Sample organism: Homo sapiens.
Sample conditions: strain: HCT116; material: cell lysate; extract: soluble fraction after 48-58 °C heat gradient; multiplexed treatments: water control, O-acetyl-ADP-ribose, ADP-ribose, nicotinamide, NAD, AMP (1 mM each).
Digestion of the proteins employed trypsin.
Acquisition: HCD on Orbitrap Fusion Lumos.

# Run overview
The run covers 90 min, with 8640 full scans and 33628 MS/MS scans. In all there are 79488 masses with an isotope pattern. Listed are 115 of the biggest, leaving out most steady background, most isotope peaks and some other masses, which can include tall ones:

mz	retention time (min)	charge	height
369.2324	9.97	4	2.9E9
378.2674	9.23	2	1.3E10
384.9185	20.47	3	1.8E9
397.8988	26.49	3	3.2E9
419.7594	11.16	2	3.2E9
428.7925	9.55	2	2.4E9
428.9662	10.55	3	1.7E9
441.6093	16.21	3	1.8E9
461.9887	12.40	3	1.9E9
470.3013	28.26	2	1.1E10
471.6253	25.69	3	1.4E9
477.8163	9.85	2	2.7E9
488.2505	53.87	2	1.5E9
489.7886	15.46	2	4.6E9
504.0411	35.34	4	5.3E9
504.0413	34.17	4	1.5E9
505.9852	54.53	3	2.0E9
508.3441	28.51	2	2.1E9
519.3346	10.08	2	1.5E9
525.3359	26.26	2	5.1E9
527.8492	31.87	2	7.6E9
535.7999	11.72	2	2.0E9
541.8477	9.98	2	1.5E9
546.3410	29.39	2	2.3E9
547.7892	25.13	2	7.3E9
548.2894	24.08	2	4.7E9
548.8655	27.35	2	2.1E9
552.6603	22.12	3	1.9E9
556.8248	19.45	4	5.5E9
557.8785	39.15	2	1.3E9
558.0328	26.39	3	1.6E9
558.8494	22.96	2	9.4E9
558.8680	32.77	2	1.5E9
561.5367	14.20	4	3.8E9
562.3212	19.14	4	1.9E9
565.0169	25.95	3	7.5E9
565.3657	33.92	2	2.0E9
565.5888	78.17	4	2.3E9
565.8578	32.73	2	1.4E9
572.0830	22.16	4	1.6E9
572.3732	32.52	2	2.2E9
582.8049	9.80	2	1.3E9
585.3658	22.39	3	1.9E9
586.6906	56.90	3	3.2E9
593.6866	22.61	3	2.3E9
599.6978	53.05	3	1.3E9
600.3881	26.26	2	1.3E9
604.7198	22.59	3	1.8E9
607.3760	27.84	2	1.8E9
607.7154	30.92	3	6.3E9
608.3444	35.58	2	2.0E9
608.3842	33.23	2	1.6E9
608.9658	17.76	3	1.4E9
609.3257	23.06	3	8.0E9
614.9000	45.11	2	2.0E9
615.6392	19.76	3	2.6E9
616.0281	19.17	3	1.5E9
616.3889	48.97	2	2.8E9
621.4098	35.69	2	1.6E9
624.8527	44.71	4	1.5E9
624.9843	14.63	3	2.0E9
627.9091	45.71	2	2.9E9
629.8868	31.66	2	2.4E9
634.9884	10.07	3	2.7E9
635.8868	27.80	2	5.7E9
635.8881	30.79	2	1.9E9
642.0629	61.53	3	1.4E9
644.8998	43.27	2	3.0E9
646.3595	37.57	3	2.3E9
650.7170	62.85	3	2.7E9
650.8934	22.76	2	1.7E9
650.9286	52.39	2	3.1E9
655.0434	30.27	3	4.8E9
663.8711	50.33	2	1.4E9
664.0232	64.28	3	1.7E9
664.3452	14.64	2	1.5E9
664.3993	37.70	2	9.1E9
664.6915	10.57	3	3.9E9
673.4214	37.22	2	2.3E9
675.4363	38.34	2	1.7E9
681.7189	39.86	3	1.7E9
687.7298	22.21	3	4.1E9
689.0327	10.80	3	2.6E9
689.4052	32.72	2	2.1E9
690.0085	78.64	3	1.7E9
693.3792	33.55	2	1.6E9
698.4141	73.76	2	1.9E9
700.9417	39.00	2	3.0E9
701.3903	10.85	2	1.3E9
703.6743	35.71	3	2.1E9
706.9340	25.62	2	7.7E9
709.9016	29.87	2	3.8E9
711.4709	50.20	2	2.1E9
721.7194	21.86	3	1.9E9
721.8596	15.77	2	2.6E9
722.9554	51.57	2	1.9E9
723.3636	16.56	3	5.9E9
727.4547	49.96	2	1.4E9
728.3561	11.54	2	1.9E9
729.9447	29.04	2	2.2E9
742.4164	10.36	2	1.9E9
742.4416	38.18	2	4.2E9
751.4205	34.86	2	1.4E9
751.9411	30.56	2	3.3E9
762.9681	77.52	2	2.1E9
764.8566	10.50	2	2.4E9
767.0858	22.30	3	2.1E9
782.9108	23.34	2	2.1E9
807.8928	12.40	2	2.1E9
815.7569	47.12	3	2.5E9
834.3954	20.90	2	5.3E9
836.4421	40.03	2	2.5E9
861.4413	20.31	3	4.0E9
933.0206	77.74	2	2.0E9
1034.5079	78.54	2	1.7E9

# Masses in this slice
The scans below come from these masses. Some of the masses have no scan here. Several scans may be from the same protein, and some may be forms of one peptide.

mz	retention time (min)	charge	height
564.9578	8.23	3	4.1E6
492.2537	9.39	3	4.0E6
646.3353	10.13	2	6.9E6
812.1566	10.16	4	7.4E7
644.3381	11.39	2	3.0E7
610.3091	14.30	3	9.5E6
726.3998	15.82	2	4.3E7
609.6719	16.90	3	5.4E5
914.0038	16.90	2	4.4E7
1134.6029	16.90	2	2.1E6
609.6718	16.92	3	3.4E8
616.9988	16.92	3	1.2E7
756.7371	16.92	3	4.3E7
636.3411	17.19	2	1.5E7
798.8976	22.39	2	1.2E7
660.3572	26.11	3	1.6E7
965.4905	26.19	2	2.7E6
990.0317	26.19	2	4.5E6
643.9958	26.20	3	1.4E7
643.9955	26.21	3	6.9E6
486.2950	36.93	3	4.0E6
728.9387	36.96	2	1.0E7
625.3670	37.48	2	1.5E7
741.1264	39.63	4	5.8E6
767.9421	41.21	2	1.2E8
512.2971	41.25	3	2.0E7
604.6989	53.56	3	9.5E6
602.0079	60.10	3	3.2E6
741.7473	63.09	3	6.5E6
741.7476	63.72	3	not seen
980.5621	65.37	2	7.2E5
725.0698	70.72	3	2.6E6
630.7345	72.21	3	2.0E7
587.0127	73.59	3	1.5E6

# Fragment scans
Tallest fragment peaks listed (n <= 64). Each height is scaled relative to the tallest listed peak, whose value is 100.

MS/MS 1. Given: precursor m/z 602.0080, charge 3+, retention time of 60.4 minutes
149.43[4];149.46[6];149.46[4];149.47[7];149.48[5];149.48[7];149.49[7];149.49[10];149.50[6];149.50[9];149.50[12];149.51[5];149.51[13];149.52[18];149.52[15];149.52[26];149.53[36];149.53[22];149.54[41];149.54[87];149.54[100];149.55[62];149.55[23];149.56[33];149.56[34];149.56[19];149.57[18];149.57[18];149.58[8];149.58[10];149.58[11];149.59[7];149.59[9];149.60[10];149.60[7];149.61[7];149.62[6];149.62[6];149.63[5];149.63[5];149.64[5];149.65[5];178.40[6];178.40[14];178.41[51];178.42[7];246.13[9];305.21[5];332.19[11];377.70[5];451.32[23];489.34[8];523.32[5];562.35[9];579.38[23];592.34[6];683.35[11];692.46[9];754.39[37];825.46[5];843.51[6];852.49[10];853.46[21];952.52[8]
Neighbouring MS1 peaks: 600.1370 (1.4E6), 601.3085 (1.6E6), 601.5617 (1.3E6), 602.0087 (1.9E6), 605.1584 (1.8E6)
Possible identities:
  [TMTpro]-FAC[Carbamidomethyl]AVVC[Carbamidomethyl]IQK[TMTpro], probability 0.99
Source protein: ATP-binding cassette sub-family E member 1 (ABCE1, P61221)
Explained peaks: y1 = 451.32, y2 = 579.38, y3 = 692.46, y4 = 852.49, b2 = 523.32, b3 = 683.35, b4 = 754.39, b5 = 853.46, b6 = 952.52, y2-NH3 = 562.35, a5 = 825.46, intact tag = 305.21

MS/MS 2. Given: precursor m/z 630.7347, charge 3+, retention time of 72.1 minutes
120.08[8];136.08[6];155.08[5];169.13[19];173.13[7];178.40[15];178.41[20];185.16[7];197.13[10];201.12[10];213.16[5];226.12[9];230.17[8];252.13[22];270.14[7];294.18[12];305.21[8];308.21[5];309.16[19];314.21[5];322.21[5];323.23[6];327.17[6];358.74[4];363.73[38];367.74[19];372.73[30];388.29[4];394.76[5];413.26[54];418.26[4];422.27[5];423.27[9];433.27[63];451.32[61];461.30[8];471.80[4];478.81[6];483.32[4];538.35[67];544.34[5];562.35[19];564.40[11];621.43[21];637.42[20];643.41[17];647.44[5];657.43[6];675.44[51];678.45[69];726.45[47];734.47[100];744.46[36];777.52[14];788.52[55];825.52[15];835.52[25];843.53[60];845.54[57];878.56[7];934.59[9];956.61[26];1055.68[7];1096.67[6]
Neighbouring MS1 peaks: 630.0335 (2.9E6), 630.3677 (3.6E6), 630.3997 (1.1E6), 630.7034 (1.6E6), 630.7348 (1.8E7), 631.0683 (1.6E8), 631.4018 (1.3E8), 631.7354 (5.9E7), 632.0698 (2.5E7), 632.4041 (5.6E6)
Possible identities:
  [TMTpro]-QPLTVIVTPVSK[TMTpro], probability 0.99
Source protein: E3 ubiquitin-protein ligase Itchy homolog (ITCH, Q96J02)
Explained peaks: y1 = 451.32, y2 = 538.35, y3 = 637.42, y4 = 734.47, y4++ = 367.74, y5 = 835.52, y5++ = 418.26, y6 = 934.59, b1 = 433.27, b3 = 643.41, b4 = 744.46, b5 = 843.53, b6 = 956.61, b7 = 1055.68, y4-H2O++ = 358.74, b4-H2O = 726.45, b5-H2O = 825.52, int. PV-CO = 169.13, int. TV-CO = 173.13, int. VI-CO = 185.16, int. PV = 197.13, int. TV = 201.12, int. VI = 213.16, int. LTV = 314.21, intact tag = 305.21

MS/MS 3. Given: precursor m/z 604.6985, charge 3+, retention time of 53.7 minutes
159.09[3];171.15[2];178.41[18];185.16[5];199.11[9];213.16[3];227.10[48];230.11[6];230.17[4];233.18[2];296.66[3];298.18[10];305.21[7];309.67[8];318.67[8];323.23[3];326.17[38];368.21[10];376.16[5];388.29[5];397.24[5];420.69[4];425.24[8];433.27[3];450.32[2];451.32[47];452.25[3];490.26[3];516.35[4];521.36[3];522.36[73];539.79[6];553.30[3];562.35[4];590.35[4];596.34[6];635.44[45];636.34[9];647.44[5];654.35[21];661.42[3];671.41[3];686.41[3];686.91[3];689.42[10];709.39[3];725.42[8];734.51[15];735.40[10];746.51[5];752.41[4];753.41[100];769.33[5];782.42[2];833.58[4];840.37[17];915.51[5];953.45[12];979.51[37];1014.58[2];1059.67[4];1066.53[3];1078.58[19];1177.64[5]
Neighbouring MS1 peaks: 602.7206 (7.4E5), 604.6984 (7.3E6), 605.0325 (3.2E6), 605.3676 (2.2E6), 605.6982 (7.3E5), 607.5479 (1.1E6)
Possible identities:
  [TMTpro]-M[Oxidation]TTVPEVVLAK[TMTpro], probability 0.99
Source protein: S-methyl-5'-thioadenosine phosphorylase (MTAP, Q13126)
Explained peaks: y1 = 451.32, y2 = 522.36, y3 = 635.44, y4 = 734.51, y5 = 833.58, y7 = 1059.67, b1 = 452.25, b2 = 553.30, b3 = 654.35, b4 = 753.41, b6 = 979.51, b7 = 1078.58, b8 = 1177.64, b3-CH4SO = 590.35, b3-H2O = 636.34, b4-CH4SO = 689.42, b4-H2O = 735.40, b6-CH4SO = 915.51, b7-CH4SO = 1014.58, a4 = 725.42, int. VL-CO = 185.16, int. PE-CO = 199.11, int. VL = 213.16, int. PE = 227.10, int. TVP = 298.18, int. VPE = 326.17, int. VPEV = 425.24, intact tag = 305.21

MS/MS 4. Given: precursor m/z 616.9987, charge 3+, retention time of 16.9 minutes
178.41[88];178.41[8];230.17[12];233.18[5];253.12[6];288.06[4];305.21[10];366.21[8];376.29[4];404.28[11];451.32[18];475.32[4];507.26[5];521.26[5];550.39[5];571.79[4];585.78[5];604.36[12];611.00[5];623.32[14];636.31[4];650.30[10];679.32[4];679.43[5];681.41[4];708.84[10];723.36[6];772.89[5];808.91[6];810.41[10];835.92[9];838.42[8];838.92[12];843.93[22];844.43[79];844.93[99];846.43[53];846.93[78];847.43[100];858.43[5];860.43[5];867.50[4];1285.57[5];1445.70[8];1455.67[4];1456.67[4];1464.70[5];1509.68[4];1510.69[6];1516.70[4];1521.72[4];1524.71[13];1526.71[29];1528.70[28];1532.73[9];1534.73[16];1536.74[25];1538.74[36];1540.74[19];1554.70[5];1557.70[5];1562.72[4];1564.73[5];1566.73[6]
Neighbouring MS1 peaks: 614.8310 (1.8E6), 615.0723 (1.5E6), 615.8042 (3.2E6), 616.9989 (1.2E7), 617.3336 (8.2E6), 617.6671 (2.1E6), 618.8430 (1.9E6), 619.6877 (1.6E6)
Possible identities:
  [TMTpro]-VAETANEEEVK[TMTpro] + a sodium ion in place of a proton (+21.982 Da) (site open), probability 0.40
Source protein: ATP-binding cassette sub-family E member 1 (ABCE1, P61221), if the peptide is right
Explained peaks: y1 = 451.32, y2 = 550.39, y3 = 679.43, y8++ = 623.32, y10 = 1445.70, y10++ = 723.36, b1 = 404.28, b2 = 475.32, b3 = 604.36, y9-NH3++ = 679.32, a1 = 376.29, parent-H2O+++ = 611.00, intact tag = 305.21

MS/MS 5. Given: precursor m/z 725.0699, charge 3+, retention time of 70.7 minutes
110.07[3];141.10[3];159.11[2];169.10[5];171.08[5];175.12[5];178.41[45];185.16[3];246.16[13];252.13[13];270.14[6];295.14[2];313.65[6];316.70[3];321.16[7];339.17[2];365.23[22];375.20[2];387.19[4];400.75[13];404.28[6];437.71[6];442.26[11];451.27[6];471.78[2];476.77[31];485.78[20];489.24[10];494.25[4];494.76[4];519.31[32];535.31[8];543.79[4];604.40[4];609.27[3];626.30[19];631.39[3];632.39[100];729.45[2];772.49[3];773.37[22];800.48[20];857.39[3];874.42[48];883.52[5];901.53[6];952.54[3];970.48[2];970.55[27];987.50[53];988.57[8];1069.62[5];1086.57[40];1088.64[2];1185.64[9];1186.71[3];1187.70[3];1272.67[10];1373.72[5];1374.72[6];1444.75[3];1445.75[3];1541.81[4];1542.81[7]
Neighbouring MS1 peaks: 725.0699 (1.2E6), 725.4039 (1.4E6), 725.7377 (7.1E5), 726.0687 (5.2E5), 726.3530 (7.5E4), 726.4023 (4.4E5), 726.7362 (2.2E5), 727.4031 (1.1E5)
Possible identities:
  [TMTpro]-VDLPATSVVITFHNEAR, probability 0.99
Source protein: Polypeptide N-acetylgalactosaminyltransferase 2 (GALNT2, Q10471)
Explained peaks: y1 = 175.12, y2 = 246.16, y3 = 375.20, y4 = 489.24, y5 = 626.30, y5++ = 313.65, y6 = 773.37, y6++ = 387.19, y7 = 874.42, y7++ = 437.71, y8 = 987.50, y8++ = 494.25, y9 = 1086.57, y9++ = 543.79, y10 = 1185.64, y11 = 1272.67, y12 = 1373.72, y13 = 1444.75, y14 = 1541.81, b1 = 404.28, b2 = 519.31, b3 = 632.39, b4 = 729.45, b5 = 800.48, b6 = 901.53, b7 = 988.57, b9 = 1186.71, y5-NH3 = 609.27, y7-NH3 = 857.39, y8-NH3 = 970.48, b6-H2O = 883.52, b7-H2O = 970.55, b8-H2O = 1069.62, a3 = 604.40, a5 = 772.49, int. PA-CO = 141.10, int. PA = 169.10, int. PAT-H2O = 252.13, int. PAT = 270.14, immonium H = 110.07, y8++ iso1 = 494.76, y12 iso1 = 1374.72, y13 iso1 = 1445.75, y14 iso1 = 1542.81

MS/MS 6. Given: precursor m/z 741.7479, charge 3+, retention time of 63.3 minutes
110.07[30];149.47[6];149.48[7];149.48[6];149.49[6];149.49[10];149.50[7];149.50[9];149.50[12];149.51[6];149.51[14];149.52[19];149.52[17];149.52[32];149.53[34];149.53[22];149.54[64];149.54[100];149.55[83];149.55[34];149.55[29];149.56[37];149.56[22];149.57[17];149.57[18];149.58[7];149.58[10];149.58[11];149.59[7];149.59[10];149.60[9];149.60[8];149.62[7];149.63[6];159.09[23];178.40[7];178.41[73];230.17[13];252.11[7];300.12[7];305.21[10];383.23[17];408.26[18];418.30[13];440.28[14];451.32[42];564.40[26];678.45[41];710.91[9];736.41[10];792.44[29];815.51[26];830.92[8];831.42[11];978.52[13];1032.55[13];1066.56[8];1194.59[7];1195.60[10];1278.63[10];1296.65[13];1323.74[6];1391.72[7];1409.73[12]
Possible identities:
  [TMTpro]-IGSTEWSETLHNLK[TMTpro], probability 0.99
Source protein: S-methyl-5'-thioadenosine phosphorylase (MTAP, Q13126)
Explained peaks: y1 = 451.32, y2 = 564.40, y3 = 678.45, y4 = 815.51, y4++ = 408.26, b1 = 418.30, b5 = 792.44, b6 = 978.52, b8 = 1194.59, immonium H = 110.07, immonium W = 159.09, intact tag = 305.21, b8 iso1 = 1195.60

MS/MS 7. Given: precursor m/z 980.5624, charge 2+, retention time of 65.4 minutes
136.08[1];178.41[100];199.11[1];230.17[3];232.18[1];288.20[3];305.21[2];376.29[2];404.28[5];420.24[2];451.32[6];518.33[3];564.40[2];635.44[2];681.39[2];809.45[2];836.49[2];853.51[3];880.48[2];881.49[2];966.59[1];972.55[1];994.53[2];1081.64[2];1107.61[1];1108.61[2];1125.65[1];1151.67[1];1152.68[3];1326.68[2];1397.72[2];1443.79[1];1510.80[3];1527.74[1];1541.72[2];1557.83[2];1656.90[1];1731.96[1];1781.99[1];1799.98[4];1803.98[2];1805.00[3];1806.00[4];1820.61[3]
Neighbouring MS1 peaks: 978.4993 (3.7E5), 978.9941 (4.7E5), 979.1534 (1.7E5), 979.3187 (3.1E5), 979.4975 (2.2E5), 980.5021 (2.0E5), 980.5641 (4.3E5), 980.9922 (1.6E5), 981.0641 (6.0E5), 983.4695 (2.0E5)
Possible identities:
  [TMTpro]-VNYQANIW[Dioxidation]ALK[TMTpro], probability 0.90
Source protein: S-methyl-5'-thioadenosine phosphorylase (MTAP, Q13126)
Explained peaks: y1 = 451.32, y2 = 564.40, y3 = 635.44, y4 = 853.51, y5 = 966.59, y7 = 1151.67, b1 = 404.28, b2 = 518.33, b3 = 681.39, b4 = 809.45, b5 = 880.48, b6 = 994.53, b7 = 1107.61, y4-NH3 = 836.49, a1 = 376.29, immonium Y = 136.08, intact tag = 305.21, b7 iso1 = 1108.61

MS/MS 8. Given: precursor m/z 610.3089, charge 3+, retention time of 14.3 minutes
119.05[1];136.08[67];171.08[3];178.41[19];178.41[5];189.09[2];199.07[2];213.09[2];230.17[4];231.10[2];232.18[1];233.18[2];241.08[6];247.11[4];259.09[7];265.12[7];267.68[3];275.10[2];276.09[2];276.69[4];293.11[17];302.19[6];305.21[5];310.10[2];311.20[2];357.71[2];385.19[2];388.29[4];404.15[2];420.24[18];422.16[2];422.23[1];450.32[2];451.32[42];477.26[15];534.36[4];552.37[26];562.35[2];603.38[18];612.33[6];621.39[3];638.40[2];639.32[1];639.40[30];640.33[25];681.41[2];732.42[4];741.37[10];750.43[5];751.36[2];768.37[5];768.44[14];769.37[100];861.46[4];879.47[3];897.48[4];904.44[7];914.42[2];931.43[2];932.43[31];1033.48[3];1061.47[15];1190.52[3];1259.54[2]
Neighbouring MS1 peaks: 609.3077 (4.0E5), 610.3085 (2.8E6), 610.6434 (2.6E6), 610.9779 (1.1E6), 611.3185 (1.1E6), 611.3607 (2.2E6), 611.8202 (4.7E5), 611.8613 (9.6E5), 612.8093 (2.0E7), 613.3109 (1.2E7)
Possible identities:
  [TMTpro]-N[Deamidated]GYEYEESTK[TMTpro], probability 0.99
Source protein: WD repeat and HMG-box DNA-binding protein 1 (WDHD1, O75717)
Explained peaks: y1 = 451.32, y2 = 552.37, y2++ = 276.69, y3 = 639.40, y4 = 768.44, y5 = 897.48, b1 = 420.24, b2 = 477.26, b3 = 640.33, b4 = 769.37, b5 = 932.43, b6 = 1061.47, b7 = 1190.52, y2-H2O = 534.36, y2-H2O++ = 267.68, y3-H2O = 621.39, y3-H2O++ = 311.20, y4-H2O = 750.43, y5-H2O = 879.47, b4-H2O = 751.36, b5-H2O = 914.42, b8-H2O = 1259.54, a3 = 612.33, a4 = 741.37, a5 = 904.44, a6 = 1033.48, int. ST-H2O = 171.08, int. ST = 189.09, int. EE-CO = 231.10, int. EE-H2O = 241.08, int. EE = 259.09, int. YE-CO = 265.12, int. YE-H2O = 275.10, int. YE = 293.11, int. EYE-H2O = 404.15, int. EYE = 422.16, immonium Y = 136.08, intact tag = 305.21

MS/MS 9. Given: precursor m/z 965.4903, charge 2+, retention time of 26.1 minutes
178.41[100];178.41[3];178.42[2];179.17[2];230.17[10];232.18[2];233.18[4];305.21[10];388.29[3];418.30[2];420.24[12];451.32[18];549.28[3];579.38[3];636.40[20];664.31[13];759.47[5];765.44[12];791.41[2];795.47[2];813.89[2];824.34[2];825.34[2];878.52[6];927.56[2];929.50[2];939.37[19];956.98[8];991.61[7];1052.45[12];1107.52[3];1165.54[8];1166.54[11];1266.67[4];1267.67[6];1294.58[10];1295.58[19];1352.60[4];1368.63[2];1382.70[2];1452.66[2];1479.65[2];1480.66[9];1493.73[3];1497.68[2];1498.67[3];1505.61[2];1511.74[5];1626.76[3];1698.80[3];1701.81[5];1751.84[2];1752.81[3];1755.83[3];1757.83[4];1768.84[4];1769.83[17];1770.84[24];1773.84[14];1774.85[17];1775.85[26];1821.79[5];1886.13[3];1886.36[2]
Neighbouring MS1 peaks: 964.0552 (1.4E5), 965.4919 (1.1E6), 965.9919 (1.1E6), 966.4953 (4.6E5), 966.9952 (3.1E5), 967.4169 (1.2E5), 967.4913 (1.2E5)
Possible identities:
  [TMTpro]-DEDC[Carbamidomethyl]DLLEGQK[TMTpro], probability 0.99
Source protein: Protein odr-4 homolog (ODR4, Q5SWX8)
Explained peaks: y1 = 451.32, y2 = 579.38, y3 = 636.40, y4 = 765.44, y5 = 878.52, y6 = 991.61, y8 = 1266.67, b1 = 420.24, b2 = 549.28, b3 = 664.31, b4 = 824.34, b5 = 939.37, b6 = 1052.45, b7 = 1165.54, b8 = 1294.58, b10 = 1479.65, intact tag = 305.21, b7 iso1 = 1166.54

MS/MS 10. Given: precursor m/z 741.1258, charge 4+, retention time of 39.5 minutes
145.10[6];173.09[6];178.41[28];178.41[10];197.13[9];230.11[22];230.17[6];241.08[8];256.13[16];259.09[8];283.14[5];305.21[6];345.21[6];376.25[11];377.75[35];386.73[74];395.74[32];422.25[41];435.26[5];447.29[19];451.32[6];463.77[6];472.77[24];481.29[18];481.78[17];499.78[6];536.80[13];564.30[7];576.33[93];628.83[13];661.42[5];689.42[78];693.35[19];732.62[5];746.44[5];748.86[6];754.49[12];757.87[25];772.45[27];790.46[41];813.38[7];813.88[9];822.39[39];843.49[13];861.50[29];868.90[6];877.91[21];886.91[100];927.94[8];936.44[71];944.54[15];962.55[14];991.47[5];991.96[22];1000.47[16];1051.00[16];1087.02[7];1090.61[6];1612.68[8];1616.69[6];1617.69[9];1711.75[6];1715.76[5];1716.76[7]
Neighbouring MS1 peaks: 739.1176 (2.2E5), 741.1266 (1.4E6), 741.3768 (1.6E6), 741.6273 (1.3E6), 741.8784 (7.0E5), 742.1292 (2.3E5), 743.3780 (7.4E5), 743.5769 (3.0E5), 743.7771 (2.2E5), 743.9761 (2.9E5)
Possible identities:
  [TMTpro]-AAELTATQVEEEEEEEDFRK[TMTpro], probability 0.99
Source protein: WD repeat and HMG-box DNA-binding protein 1 (WDHD1, O75717)
Explained peaks: y1 = 451.32, y3 = 754.49, y3++ = 377.75, y4++ = 435.26, y5++ = 499.78, y6++ = 564.30, y7++ = 628.83, y8++ = 693.35, y9++ = 757.87, y10++ = 822.39, y11++ = 886.91, y12++ = 936.44, y13++ = 1000.47, y14++ = 1051.00, b1 = 376.25, b2 = 447.29, b3 = 576.33, b4 = 689.42, b5 = 790.46, b6 = 861.50, b7 = 962.55, b8 = 1090.61, y9-H2O++ = 748.86, y10-H2O++ = 813.38, y11-H2O++ = 877.91, y13-H2O++ = 991.47, y13-NH3++ = 991.96, b5-H2O = 772.45, b6-H2O = 843.49, b7-H2O = 944.54, a4 = 661.42, int. TA-CO = 145.10, int. TA = 173.09, int. TQ = 230.11, int. EE-H2O = 241.08, int. EE = 259.09, intact tag = 305.21, y10-H2O++ iso1 = 813.88

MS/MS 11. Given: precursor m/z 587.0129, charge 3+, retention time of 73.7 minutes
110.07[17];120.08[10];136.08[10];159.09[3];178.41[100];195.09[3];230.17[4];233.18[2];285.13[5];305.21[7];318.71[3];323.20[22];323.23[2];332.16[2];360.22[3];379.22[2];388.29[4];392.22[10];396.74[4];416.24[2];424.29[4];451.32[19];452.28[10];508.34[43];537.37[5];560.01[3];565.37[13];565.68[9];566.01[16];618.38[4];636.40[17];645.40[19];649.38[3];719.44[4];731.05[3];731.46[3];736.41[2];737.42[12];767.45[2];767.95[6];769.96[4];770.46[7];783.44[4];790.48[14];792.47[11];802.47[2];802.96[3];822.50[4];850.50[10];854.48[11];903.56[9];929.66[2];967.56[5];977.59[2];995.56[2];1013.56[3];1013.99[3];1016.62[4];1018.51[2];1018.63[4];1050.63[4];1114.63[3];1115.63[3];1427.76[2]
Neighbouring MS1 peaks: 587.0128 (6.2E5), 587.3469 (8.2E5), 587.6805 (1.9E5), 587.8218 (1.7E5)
Possible identities:
  [TMTpro]-FIAM[Oxidation]ALFHGK[TMTpro], probability 0.99
Source protein: E3 ubiquitin-protein ligase Itchy homolog (ITCH, Q96J02) (or a close relative)
Explained peaks: y1 = 451.32, y2 = 508.34, y3 = 645.40, y3++ = 323.20, y4 = 792.47, y4++ = 396.74, b1 = 452.28, b2 = 565.37, b3 = 636.40, b4 = 783.44, b5 = 854.48, b6 = 967.56, b7 = 1114.63, b4-CH4SO = 719.44, b5-CH4SO = 790.48, b6-CH4SO = 903.56, b7-CH4SO = 1050.63, a1 = 424.29, a2 = 537.37, parent-CH4SO+++ = 565.68, int. HG = 195.09, int. FH = 285.13, int. IAM[Oxidation] = 332.16, immonium H = 110.07, immonium F = 120.08, intact tag = 305.21, parent-CH4SO+++ iso1 = 566.01, b7 iso1 = 1115.63

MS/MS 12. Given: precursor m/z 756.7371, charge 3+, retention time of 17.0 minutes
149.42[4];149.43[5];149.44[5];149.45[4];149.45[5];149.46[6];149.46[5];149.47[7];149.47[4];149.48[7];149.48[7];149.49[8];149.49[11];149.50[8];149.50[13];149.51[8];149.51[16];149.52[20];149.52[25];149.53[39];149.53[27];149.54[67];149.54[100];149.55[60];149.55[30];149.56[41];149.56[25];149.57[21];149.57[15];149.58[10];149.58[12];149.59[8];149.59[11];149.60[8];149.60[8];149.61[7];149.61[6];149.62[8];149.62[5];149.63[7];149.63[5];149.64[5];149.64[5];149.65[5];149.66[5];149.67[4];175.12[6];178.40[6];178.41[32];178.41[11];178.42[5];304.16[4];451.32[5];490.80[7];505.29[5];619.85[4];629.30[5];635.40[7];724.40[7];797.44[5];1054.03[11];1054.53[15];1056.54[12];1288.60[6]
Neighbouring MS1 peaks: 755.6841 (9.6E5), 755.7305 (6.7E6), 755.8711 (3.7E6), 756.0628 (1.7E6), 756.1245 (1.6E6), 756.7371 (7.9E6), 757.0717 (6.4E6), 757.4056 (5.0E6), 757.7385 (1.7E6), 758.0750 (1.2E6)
Possible identities:
  [TMTpro]-K[TMTpro]QDEEINQIEEER, probability 0.90
Source protein: SH2 domain-containing protein 4A (SH2D4A, Q9H788)
Explained peaks: y1 = 175.12, y2 = 304.16, y10 = 1288.60, b3++ = 490.80, b5++ = 619.85, b8++ = 797.44, b7-H2O++ = 724.40

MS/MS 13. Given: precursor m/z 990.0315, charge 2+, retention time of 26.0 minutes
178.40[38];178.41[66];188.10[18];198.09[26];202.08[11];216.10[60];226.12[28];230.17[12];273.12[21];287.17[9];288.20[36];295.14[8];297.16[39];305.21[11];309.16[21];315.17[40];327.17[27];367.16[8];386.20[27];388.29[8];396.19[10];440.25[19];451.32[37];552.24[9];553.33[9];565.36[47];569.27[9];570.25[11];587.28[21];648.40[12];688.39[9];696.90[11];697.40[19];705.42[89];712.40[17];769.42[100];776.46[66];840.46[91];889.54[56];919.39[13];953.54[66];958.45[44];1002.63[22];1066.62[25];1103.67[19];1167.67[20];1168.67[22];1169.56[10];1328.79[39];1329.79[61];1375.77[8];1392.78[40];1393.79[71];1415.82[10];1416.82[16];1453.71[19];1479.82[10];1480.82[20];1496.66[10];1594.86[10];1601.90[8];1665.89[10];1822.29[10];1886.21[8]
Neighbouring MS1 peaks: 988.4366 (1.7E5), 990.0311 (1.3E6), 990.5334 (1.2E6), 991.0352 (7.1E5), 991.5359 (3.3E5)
Possible identities:
  NTVANSPQTLLAGM[Oxidation]NK[TMTpro], probability 0.99
Source protein: ATP-binding cassette sub-family E member 1 (ABCE1, P61221)
Explained peaks: y1 = 451.32, y2 = 565.36, y3 = 712.40, y4 = 769.42, y5 = 840.46, y6 = 953.54, y7 = 1066.62, y8 = 1167.67, y10 = 1392.78, y10++ = 696.90, y11 = 1479.82, b2 = 216.10, b3 = 315.17, b4 = 386.20, b6 = 587.28, y3-CH4SO = 648.40, y4-CH4SO = 705.42, y5-CH4SO = 776.46, y6-CH4SO = 889.54, y7-CH4SO = 1002.63, y8-CH4SO = 1103.67, y10-CH4SO = 1328.79, y10-NH3 = 1375.77, y11-CH4SO = 1415.82, b2-H2O = 198.09, b3-H2O = 297.16, b6-H2O = 569.27, b6-NH3 = 570.25, a2 = 188.10, a3 = 287.17, int. NS = 202.08, int. PQ = 226.12, int. ANS = 273.12, int. PQT-H2O = 309.16, int. PQT = 327.17, int. PQTL = 440.25, int. PQTLL = 553.33, intact tag = 305.21, y10++ iso1 = 697.40, y8 iso1 = 1168.67, y10-CH4SO iso1 = 1329.79, y11-CH4SO iso1 = 1416.82

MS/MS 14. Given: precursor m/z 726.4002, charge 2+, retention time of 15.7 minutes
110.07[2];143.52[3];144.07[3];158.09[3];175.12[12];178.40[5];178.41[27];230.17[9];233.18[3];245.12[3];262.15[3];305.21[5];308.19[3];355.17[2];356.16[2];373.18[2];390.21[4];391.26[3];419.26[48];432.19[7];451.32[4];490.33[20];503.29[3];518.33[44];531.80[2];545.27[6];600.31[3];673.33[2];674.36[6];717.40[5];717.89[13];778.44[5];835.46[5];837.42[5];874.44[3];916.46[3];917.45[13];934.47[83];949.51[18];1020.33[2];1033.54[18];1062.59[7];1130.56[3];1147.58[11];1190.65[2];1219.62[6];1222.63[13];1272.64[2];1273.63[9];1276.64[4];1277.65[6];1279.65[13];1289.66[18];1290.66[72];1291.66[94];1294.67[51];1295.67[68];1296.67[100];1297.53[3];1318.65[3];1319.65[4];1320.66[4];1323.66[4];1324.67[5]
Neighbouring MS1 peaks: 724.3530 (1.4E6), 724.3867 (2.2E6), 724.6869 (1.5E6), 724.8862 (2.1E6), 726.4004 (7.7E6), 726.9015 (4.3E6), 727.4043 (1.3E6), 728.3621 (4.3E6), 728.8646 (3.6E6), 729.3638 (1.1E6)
Possible identities:
  [TMTpro]-NVPYGNIQSR, probability 0.99
Source protein: Polypeptide N-acetylgalactosaminyltransferase 2 (GALNT2, Q10471)
Explained peaks: y1 = 175.12, y2 = 262.15, y3 = 390.21, y4 = 503.29, y6 = 674.36, y7 = 837.42, y8 = 934.47, y9 = 1033.54, b1 = 419.26, b2 = 518.33, b4 = 778.44, b5 = 835.46, b6 = 949.51, b7 = 1062.59, b8 = 1190.65, y1-NH3 = 158.09, y2-NH3 = 245.12, y3-NH3 = 373.18, y5-NH3 = 600.31, y8-H2O = 916.46, y8-NH3 = 917.45, a1 = 391.26, a2 = 490.33, parent-H2O++ = 717.40, parent-NH3++ = 717.89, int. PYGN = 432.19, int. PYGNI = 545.27, int. PYGNIQ = 673.33, intact tag = 305.21

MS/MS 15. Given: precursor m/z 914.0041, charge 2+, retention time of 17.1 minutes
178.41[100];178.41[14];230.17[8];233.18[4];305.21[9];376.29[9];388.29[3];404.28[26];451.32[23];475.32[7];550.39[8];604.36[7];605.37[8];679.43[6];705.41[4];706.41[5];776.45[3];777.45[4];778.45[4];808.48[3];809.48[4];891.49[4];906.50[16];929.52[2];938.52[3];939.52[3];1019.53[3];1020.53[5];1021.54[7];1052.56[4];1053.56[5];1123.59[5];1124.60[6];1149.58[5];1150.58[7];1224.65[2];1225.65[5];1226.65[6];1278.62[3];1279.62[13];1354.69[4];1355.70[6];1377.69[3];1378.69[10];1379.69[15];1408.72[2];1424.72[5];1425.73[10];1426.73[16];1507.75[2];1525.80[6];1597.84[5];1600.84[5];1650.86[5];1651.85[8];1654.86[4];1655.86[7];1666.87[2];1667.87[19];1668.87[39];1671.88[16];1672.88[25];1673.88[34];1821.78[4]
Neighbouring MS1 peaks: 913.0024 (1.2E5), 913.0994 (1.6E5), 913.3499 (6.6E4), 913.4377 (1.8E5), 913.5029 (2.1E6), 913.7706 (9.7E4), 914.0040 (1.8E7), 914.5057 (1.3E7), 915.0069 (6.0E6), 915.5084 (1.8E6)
Possible identities:
  [TMTpro]-VAETANEEEVK[TMTpro], probability 0.99
Source protein: ATP-binding cassette sub-family E member 1 (ABCE1, P61221)
Explained peaks: y1 = 451.32, y2 = 550.39, y3 = 679.43, y4 = 808.48, b1 = 404.28, b2 = 475.32, b3 = 604.36, b4 = 705.41, b5 = 776.45, b7 = 1019.53, a1 = 376.29, intact tag = 305.21

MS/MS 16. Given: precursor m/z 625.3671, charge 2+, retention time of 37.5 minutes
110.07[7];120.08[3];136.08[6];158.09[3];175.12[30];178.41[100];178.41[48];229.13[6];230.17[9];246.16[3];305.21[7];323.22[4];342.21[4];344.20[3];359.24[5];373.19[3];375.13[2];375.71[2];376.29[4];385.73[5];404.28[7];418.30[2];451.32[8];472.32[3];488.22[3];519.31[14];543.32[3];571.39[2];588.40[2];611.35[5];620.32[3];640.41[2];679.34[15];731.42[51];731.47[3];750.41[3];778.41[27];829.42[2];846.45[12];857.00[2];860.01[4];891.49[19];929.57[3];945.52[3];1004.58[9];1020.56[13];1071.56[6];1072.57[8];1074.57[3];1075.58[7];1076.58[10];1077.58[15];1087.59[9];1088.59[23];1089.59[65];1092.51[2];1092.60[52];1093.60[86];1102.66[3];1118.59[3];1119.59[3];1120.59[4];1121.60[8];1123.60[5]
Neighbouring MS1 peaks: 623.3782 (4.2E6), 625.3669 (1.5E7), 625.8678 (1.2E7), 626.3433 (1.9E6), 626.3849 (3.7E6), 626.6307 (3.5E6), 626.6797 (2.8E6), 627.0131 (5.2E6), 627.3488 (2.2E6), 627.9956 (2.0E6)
Possible identities:
  [TMTpro]-VDC[Carbamidomethyl]VLLAR, probability 0.99
Source protein: S-methyl-5'-thioadenosine phosphorylase (MTAP, Q13126)
Explained peaks: y1 = 175.12, y2 = 246.16, y3 = 359.24, y4 = 472.32, y5 = 571.39, y6 = 731.42, y7 = 846.45, b1 = 404.28, b2 = 519.31, b3 = 679.34, b4 = 778.41, b5 = 891.49, b6 = 1004.58, y1-NH3 = 158.09, y2-NH3 = 229.13, y3-NH3 = 342.21, y7-NH3 = 829.42, a1 = 376.29, a4 = 750.41, int. C[Carbamidomethyl]VL = 373.19, int. DC[Carbamidomethyl]V = 375.13, int. DC[Carbamidomethyl]VL = 488.22, intact tag = 305.21

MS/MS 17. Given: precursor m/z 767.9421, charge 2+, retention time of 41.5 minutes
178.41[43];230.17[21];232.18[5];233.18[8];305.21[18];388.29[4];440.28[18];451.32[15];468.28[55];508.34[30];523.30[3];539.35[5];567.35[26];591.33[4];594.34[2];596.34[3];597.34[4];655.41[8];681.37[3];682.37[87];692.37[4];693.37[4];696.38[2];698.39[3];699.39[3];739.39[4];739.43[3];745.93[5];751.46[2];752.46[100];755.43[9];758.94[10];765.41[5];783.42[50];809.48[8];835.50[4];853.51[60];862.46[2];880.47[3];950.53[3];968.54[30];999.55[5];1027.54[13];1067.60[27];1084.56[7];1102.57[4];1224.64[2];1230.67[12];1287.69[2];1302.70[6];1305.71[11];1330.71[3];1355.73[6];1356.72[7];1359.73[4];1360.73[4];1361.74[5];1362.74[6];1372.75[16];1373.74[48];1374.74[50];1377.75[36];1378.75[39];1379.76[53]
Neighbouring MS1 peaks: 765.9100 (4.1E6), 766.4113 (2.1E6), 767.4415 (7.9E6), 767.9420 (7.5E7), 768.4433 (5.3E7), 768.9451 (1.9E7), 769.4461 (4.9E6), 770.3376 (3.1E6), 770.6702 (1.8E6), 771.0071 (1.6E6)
Possible identities:
  [TMTpro]-YVDTPFGK[TMTpro], probability 0.99
Source protein: S-methyl-5'-thioadenosine phosphorylase (MTAP, Q13126)
Explained peaks: y1 = 451.32, y2 = 508.34, y3 = 655.41, y4 = 752.46, y5 = 853.51, y6 = 968.54, y7 = 1067.60, b1 = 468.28, b2 = 567.35, b3 = 682.37, b4 = 783.42, b5 = 880.47, b6 = 1027.54, b7 = 1084.56, y5-H2O = 835.50, y6-H2O = 950.53, b4-H2O = 765.41, b5-H2O = 862.46, a1 = 440.28, a2 = 539.35, a4 = 755.43, a6 = 999.55, parent-H2O++ = 758.94, intact tag = 305.21

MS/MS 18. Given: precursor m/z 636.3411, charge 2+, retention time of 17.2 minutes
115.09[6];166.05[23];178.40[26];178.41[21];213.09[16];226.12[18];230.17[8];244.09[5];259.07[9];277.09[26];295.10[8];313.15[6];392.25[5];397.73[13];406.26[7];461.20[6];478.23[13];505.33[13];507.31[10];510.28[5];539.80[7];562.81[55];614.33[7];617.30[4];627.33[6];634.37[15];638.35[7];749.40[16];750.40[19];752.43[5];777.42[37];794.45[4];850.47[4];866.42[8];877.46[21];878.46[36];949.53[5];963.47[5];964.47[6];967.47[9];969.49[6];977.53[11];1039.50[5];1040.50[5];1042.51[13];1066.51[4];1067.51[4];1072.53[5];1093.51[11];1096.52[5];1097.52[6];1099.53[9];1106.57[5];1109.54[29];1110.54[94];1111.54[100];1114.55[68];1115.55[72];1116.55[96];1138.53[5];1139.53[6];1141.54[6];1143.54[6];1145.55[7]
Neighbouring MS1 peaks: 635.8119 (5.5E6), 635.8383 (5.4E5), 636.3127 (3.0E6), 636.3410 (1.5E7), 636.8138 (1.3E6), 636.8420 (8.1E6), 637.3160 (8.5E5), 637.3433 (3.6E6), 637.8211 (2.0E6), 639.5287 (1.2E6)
Possible identities:
  [TMTpro]-TTMRPQSF, probability 0.50
Source protein: S-methyl-5'-thioadenosine phosphorylase (MTAP, Q13126), if the peptide is right
Explained peaks: y4 = 478.23, y7 = 866.42, b1 = 406.26, b2 = 507.31, b3 = 638.35, b4 = 794.45, b4++ = 397.73, b6++ = 510.28, y4-NH3 = 461.20, y5-NH3 = 617.30, b4-NH3 = 777.42, parent-H2O++ = 627.33

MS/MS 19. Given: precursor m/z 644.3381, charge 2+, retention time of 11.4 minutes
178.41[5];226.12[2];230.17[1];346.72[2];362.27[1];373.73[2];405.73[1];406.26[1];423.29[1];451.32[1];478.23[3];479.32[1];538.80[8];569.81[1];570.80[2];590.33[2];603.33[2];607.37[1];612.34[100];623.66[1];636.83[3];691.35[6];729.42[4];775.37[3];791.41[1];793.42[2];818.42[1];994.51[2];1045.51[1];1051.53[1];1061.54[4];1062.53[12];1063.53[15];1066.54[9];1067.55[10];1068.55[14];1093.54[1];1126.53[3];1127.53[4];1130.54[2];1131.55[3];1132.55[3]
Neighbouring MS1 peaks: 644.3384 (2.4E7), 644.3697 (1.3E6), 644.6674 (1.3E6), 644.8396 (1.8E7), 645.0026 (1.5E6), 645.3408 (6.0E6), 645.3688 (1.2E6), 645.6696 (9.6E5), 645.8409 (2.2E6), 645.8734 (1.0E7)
Possible identities:
  [TMTpro]-TTM[Oxidation]RPQSF, probability 0.40
Source protein: S-methyl-5'-thioadenosine phosphorylase (MTAP, Q13126), if the peptide is right
Explained peaks: y4 = 478.23, b1 = 406.26, b4++ = 405.73, y7-CH4SO = 818.42, b4-NH3 = 793.42, a2 = 479.32, parent-CH4SO++ = 612.34

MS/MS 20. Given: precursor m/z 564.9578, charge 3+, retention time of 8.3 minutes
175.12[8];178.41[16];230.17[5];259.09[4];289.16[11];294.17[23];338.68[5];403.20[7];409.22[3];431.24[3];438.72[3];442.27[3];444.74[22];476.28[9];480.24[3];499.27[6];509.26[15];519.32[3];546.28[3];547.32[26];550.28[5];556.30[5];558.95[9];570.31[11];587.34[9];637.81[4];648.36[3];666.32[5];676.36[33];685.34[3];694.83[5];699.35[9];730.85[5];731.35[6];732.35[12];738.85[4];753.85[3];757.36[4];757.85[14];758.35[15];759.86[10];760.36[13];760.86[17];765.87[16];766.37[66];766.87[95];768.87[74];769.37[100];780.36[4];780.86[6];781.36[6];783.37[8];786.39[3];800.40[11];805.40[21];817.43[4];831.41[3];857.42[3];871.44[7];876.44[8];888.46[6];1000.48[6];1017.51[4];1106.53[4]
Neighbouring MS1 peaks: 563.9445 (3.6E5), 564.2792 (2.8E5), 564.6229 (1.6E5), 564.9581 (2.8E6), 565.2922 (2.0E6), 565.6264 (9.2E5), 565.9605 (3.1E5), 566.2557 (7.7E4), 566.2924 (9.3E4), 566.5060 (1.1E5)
Possible identities:
  [TMTpro]-GGGAEEATEAGR[Methyl]GGR, probability 0.85
Source protein: Gamma-taxilin (TXLNG, Q9NUQ3)
Explained peaks: y1 = 175.12, y3 = 289.16, y6 = 587.34, y6++ = 294.17, y8 = 817.43, y8++ = 409.22, y9 = 888.46, y9++ = 444.74, y10 = 1017.51, y10++ = 509.26, y13++ = 637.81, y14++ = 666.32, b3 = 476.28, b4 = 547.32, b5 = 676.36, b6 = 805.40, b7 = 876.44, b9 = 1106.53, y5-NH3 = 499.27, y6-NH3 = 570.31, y7-NH3 = 699.35, y8-NH3 = 800.40, y9-NH3 = 871.44, y10-NH3 = 1000.48, a4 = 519.32, a5 = 648.36, parent-H2O+++ = 558.95

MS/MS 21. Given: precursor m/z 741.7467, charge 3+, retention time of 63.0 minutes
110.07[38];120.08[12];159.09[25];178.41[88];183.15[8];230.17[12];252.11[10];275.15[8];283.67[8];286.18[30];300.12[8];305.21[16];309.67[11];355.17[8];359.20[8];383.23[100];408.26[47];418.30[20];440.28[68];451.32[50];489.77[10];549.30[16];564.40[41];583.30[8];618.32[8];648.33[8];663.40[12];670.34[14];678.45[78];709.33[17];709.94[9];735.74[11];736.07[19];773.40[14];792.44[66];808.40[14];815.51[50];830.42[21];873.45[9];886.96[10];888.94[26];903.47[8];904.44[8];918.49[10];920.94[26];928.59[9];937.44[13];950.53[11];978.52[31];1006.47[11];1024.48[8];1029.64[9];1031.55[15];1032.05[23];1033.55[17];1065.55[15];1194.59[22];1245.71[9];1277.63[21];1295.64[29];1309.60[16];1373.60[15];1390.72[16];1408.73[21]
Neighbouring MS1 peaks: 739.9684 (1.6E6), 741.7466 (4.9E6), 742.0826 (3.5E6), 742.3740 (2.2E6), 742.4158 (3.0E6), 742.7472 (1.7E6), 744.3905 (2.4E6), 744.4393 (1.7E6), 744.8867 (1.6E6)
Same precursor as scan 6 and at about the same time. Recurring here: that scan's b5, b6, b8, y1, y2, y3, y4 and y4++.
Possible identities:
  [TMTpro]-IGSTEWSETLHNLK[TMTpro], probability 0.99
Source protein: S-methyl-5'-thioadenosine phosphorylase (MTAP, Q13126)
Explained peaks: y1 = 451.32, y2 = 564.40, y3 = 678.45, y4 = 815.51, y4++ = 408.26, y5 = 928.59, y6 = 1029.64, y8 = 1245.71, y13++ = 903.47, b1 = 418.30, b4 = 663.40, b5 = 792.44, b6 = 978.52, b7 = 1065.55, b8 = 1194.59, b9 = 1295.64, b10 = 1408.73, b11++ = 773.40, b12++ = 830.42, b13++ = 886.96, b9-H2O = 1277.63, b10-H2O = 1390.72, a6 = 950.53, parent-H2O+++ = 735.74, parent-NH3+++ = 736.07, int. HN = 252.11, immonium H = 110.07, immonium W = 159.09, intact tag = 305.21

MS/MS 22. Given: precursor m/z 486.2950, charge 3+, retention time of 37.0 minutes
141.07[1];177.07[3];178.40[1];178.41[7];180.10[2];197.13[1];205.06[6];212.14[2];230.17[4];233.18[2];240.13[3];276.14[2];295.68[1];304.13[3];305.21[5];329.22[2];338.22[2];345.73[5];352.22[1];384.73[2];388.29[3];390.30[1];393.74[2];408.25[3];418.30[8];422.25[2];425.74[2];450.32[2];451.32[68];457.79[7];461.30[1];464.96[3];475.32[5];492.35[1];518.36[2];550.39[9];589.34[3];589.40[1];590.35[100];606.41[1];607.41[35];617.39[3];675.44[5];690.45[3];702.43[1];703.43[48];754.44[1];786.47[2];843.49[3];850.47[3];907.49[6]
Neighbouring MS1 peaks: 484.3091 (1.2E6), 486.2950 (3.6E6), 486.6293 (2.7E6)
Possible identities:
  [TMTpro]-LGDIM[Oxidation]GVK[TMTpro], probability 0.99
Source protein: Pre-mRNA-splicing factor ATP-dependent RNA helicase PRP16 (DHX38, Q92620)
Explained peaks: y1 = 451.32, y2 = 550.39, y3 = 607.41, y4 = 754.44, b1 = 418.30, b2 = 475.32, b3 = 590.35, b4 = 703.43, b5 = 850.47, b6 = 907.49, y3-H2O = 589.40, y4-CH4SO = 690.45, b5-CH4SO = 786.47, b6-CH4SO = 843.49, a1 = 390.30, a4 = 675.44, parent-CH4SO+++ = 464.96, int. M[Oxidation]G-CO = 177.07, int. M[Oxidation]G = 205.06, int. M[Oxidation]GV = 304.13, intact tag = 305.21

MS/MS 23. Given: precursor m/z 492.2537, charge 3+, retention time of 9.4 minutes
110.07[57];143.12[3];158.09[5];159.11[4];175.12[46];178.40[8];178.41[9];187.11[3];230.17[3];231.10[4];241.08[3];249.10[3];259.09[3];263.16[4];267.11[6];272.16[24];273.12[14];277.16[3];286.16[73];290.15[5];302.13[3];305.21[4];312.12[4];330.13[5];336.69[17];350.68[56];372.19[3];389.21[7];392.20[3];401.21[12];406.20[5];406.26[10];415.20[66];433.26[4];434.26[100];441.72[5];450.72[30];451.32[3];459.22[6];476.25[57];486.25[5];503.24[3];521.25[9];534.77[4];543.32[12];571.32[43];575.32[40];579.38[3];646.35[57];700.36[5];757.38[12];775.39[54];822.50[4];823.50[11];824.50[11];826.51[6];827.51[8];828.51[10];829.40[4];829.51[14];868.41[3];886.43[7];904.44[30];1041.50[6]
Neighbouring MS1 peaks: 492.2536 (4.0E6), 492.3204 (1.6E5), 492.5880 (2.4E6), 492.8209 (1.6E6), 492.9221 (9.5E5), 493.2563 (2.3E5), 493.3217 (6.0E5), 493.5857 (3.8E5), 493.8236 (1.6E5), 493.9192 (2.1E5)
Possible identities:
  [TMTpro]-EHEEAVSVDR, probability 0.99
Source protein: S-methyl-5'-thioadenosine phosphorylase (MTAP, Q13126)
Explained peaks: y1 = 175.12, y2 = 290.15, y3 = 389.21, y4 = 476.25, y5 = 575.32, y6 = 646.35, y7 = 775.39, y8 = 904.44, y9 = 1041.50, y9++ = 521.25, b1 = 434.26, b2 = 571.32, b2++ = 286.16, b3 = 700.36, b3++ = 350.68, b4 = 829.40, b4++ = 415.20, b5++ = 450.72, y1-NH3 = 158.09, y2-NH3 = 273.12, y3-NH3 = 372.19, y4-NH3 = 459.22, y7-H2O = 757.38, y8-H2O = 886.43, b2-H2O++ = 277.16, b4-H2O++ = 406.20, b5-H2O++ = 441.72, b7-H2O++ = 534.77, a1 = 406.26, a2 = 543.32, parent-H2O+++ = 486.25, int. VS-CO = 159.11, int. VS = 187.11, int. EE-CO = 231.10, int. EE-H2O = 241.08, int. HE-H2O = 249.10, int. EE = 259.09, int. HE = 267.11, int. SVD = 302.13, int. EEA-H2O = 312.12, int. EEA = 330.13, immonium H = 110.07, intact tag = 305.21

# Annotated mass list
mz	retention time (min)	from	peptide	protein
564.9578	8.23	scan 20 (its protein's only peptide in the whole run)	[TMTpro]-GGGAEEATEAGR[Methyl]GGR	TXLNG (rests on one peptide)
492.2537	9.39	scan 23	[TMTpro]-EHEEAVSVDR	MTAP
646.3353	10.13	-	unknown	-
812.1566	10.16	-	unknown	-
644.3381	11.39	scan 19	[TMTpro]-TTM[Oxidation]RPQSF (only a guess)	MTAP, if the peptide is right
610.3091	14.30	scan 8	[TMTpro]-N[Deamidated]GYEYEESTK[TMTpro]	WDHD1
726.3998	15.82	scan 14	[TMTpro]-NVPYGNIQSR	GALNT2
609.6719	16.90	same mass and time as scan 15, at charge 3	[TMTpro]-VAETANEEEVK[TMTpro]	ABCE1
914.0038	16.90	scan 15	[TMTpro]-VAETANEEEVK[TMTpro]	ABCE1
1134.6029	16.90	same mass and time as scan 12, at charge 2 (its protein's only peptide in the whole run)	[TMTpro]-K[TMTpro]QDEEINQIEEER	SH2D4A (rests on one peptide)
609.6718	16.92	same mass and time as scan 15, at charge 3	[TMTpro]-VAETANEEEVK[TMTpro]	ABCE1
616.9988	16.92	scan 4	[TMTpro]-VAETANEEEVK[TMTpro] plus a sodium ion in place of a proton (+21.982 Da), site not determined (only a guess)	ABCE1, if the peptide is right
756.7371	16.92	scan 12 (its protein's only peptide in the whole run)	[TMTpro]-K[TMTpro]QDEEINQIEEER	SH2D4A (rests on one peptide)
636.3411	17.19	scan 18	[TMTpro]-TTMRPQSF (uncertain)	MTAP, if the peptide is right
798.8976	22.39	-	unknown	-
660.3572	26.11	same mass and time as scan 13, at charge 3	NTVANSPQTLLAGM[Oxidation]NK[TMTpro]	ABCE1
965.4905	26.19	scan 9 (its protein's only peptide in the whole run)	[TMTpro]-DEDC[Carbamidomethyl]DLLEGQK[TMTpro]	ODR4 (rests on one peptide)
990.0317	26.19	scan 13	NTVANSPQTLLAGM[Oxidation]NK[TMTpro]	ABCE1
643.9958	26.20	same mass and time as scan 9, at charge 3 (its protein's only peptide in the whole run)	[TMTpro]-DEDC[Carbamidomethyl]DLLEGQK[TMTpro]	ODR4 (rests on one peptide)
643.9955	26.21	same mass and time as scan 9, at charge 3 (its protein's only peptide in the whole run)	[TMTpro]-DEDC[Carbamidomethyl]DLLEGQK[TMTpro]	ODR4 (rests on one peptide)
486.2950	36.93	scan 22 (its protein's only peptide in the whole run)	[TMTpro]-LGDIM[Oxidation]GVK[TMTpro]	DHX38 (rests on one peptide)
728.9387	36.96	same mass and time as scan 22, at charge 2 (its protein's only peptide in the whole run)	[TMTpro]-LGDIM[Oxidation]GVK[TMTpro]	DHX38 (rests on one peptide)
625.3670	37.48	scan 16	[TMTpro]-VDC[Carbamidomethyl]VLLAR	MTAP
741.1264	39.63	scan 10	[TMTpro]-AAELTATQVEEEEEEEDFRK[TMTpro]	WDHD1
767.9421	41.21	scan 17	[TMTpro]-YVDTPFGK[TMTpro]	MTAP
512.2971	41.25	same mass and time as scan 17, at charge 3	[TMTpro]-YVDTPFGK[TMTpro]	MTAP
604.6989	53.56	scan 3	[TMTpro]-M[Oxidation]TTVPEVVLAK[TMTpro]	MTAP
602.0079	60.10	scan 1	[TMTpro]-FAC[Carbamidomethyl]AVVC[Carbamidomethyl]IQK[TMTpro]	ABCE1
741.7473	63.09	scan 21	[TMTpro]-IGSTEWSETLHNLK[TMTpro]	MTAP
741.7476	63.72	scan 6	[TMTpro]-IGSTEWSETLHNLK[TMTpro]	MTAP
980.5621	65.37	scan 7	[TMTpro]-VNYQANIW[Dioxidation]ALK[TMTpro]	MTAP
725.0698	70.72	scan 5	[TMTpro]-VDLPATSVVITFHNEAR	GALNT2
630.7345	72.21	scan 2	[TMTpro]-QPLTVIVTPVSK[TMTpro]	ITCH
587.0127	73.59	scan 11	[TMTpro]-FIAM[Oxidation]ALFHGK[TMTpro]	ITCH (or a close relative)

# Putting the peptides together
- Scans 1, 13 and 15: 3 peptides of ATP-binding cassette sub-family E member 1 (ABCE1, P61221). These scans cover residues 225-234, 333-343 and 542-557 of its 599 residues. Scan 4 may belong here too.
- Scans 2 and 11: 2 peptides of E3 ubiquitin-protein ligase Itchy homolog (ITCH, Q96J02). These scans cover residues 67-78 and 644-653 of its 903 residues. 1 of the peptides could also come from a close relative.
- Scans 3, 6, 7, 16, 17, 21 and 23: 6 peptides of S-methyl-5'-thioadenosine phosphorylase (MTAP, Q13126). These scans cover residues 33-40, 53-60, 72-82, 196-206, 226-235 and 258-271 of its 283 residues. Scans 18 and 19 may belong here too.
- Scans 5 and 14: 2 peptides of Polypeptide N-acetylgalactosaminyltransferase 2 (GALNT2, Q10471). These scans cover residues 133-149 and 405-414 of its 571 residues.
- Scans 8 and 10: 2 peptides of WD repeat and HMG-box DNA-binding protein 1 (WDHD1, O75717). These scans cover residues 745-754 and 820-839 of its 1129 residues.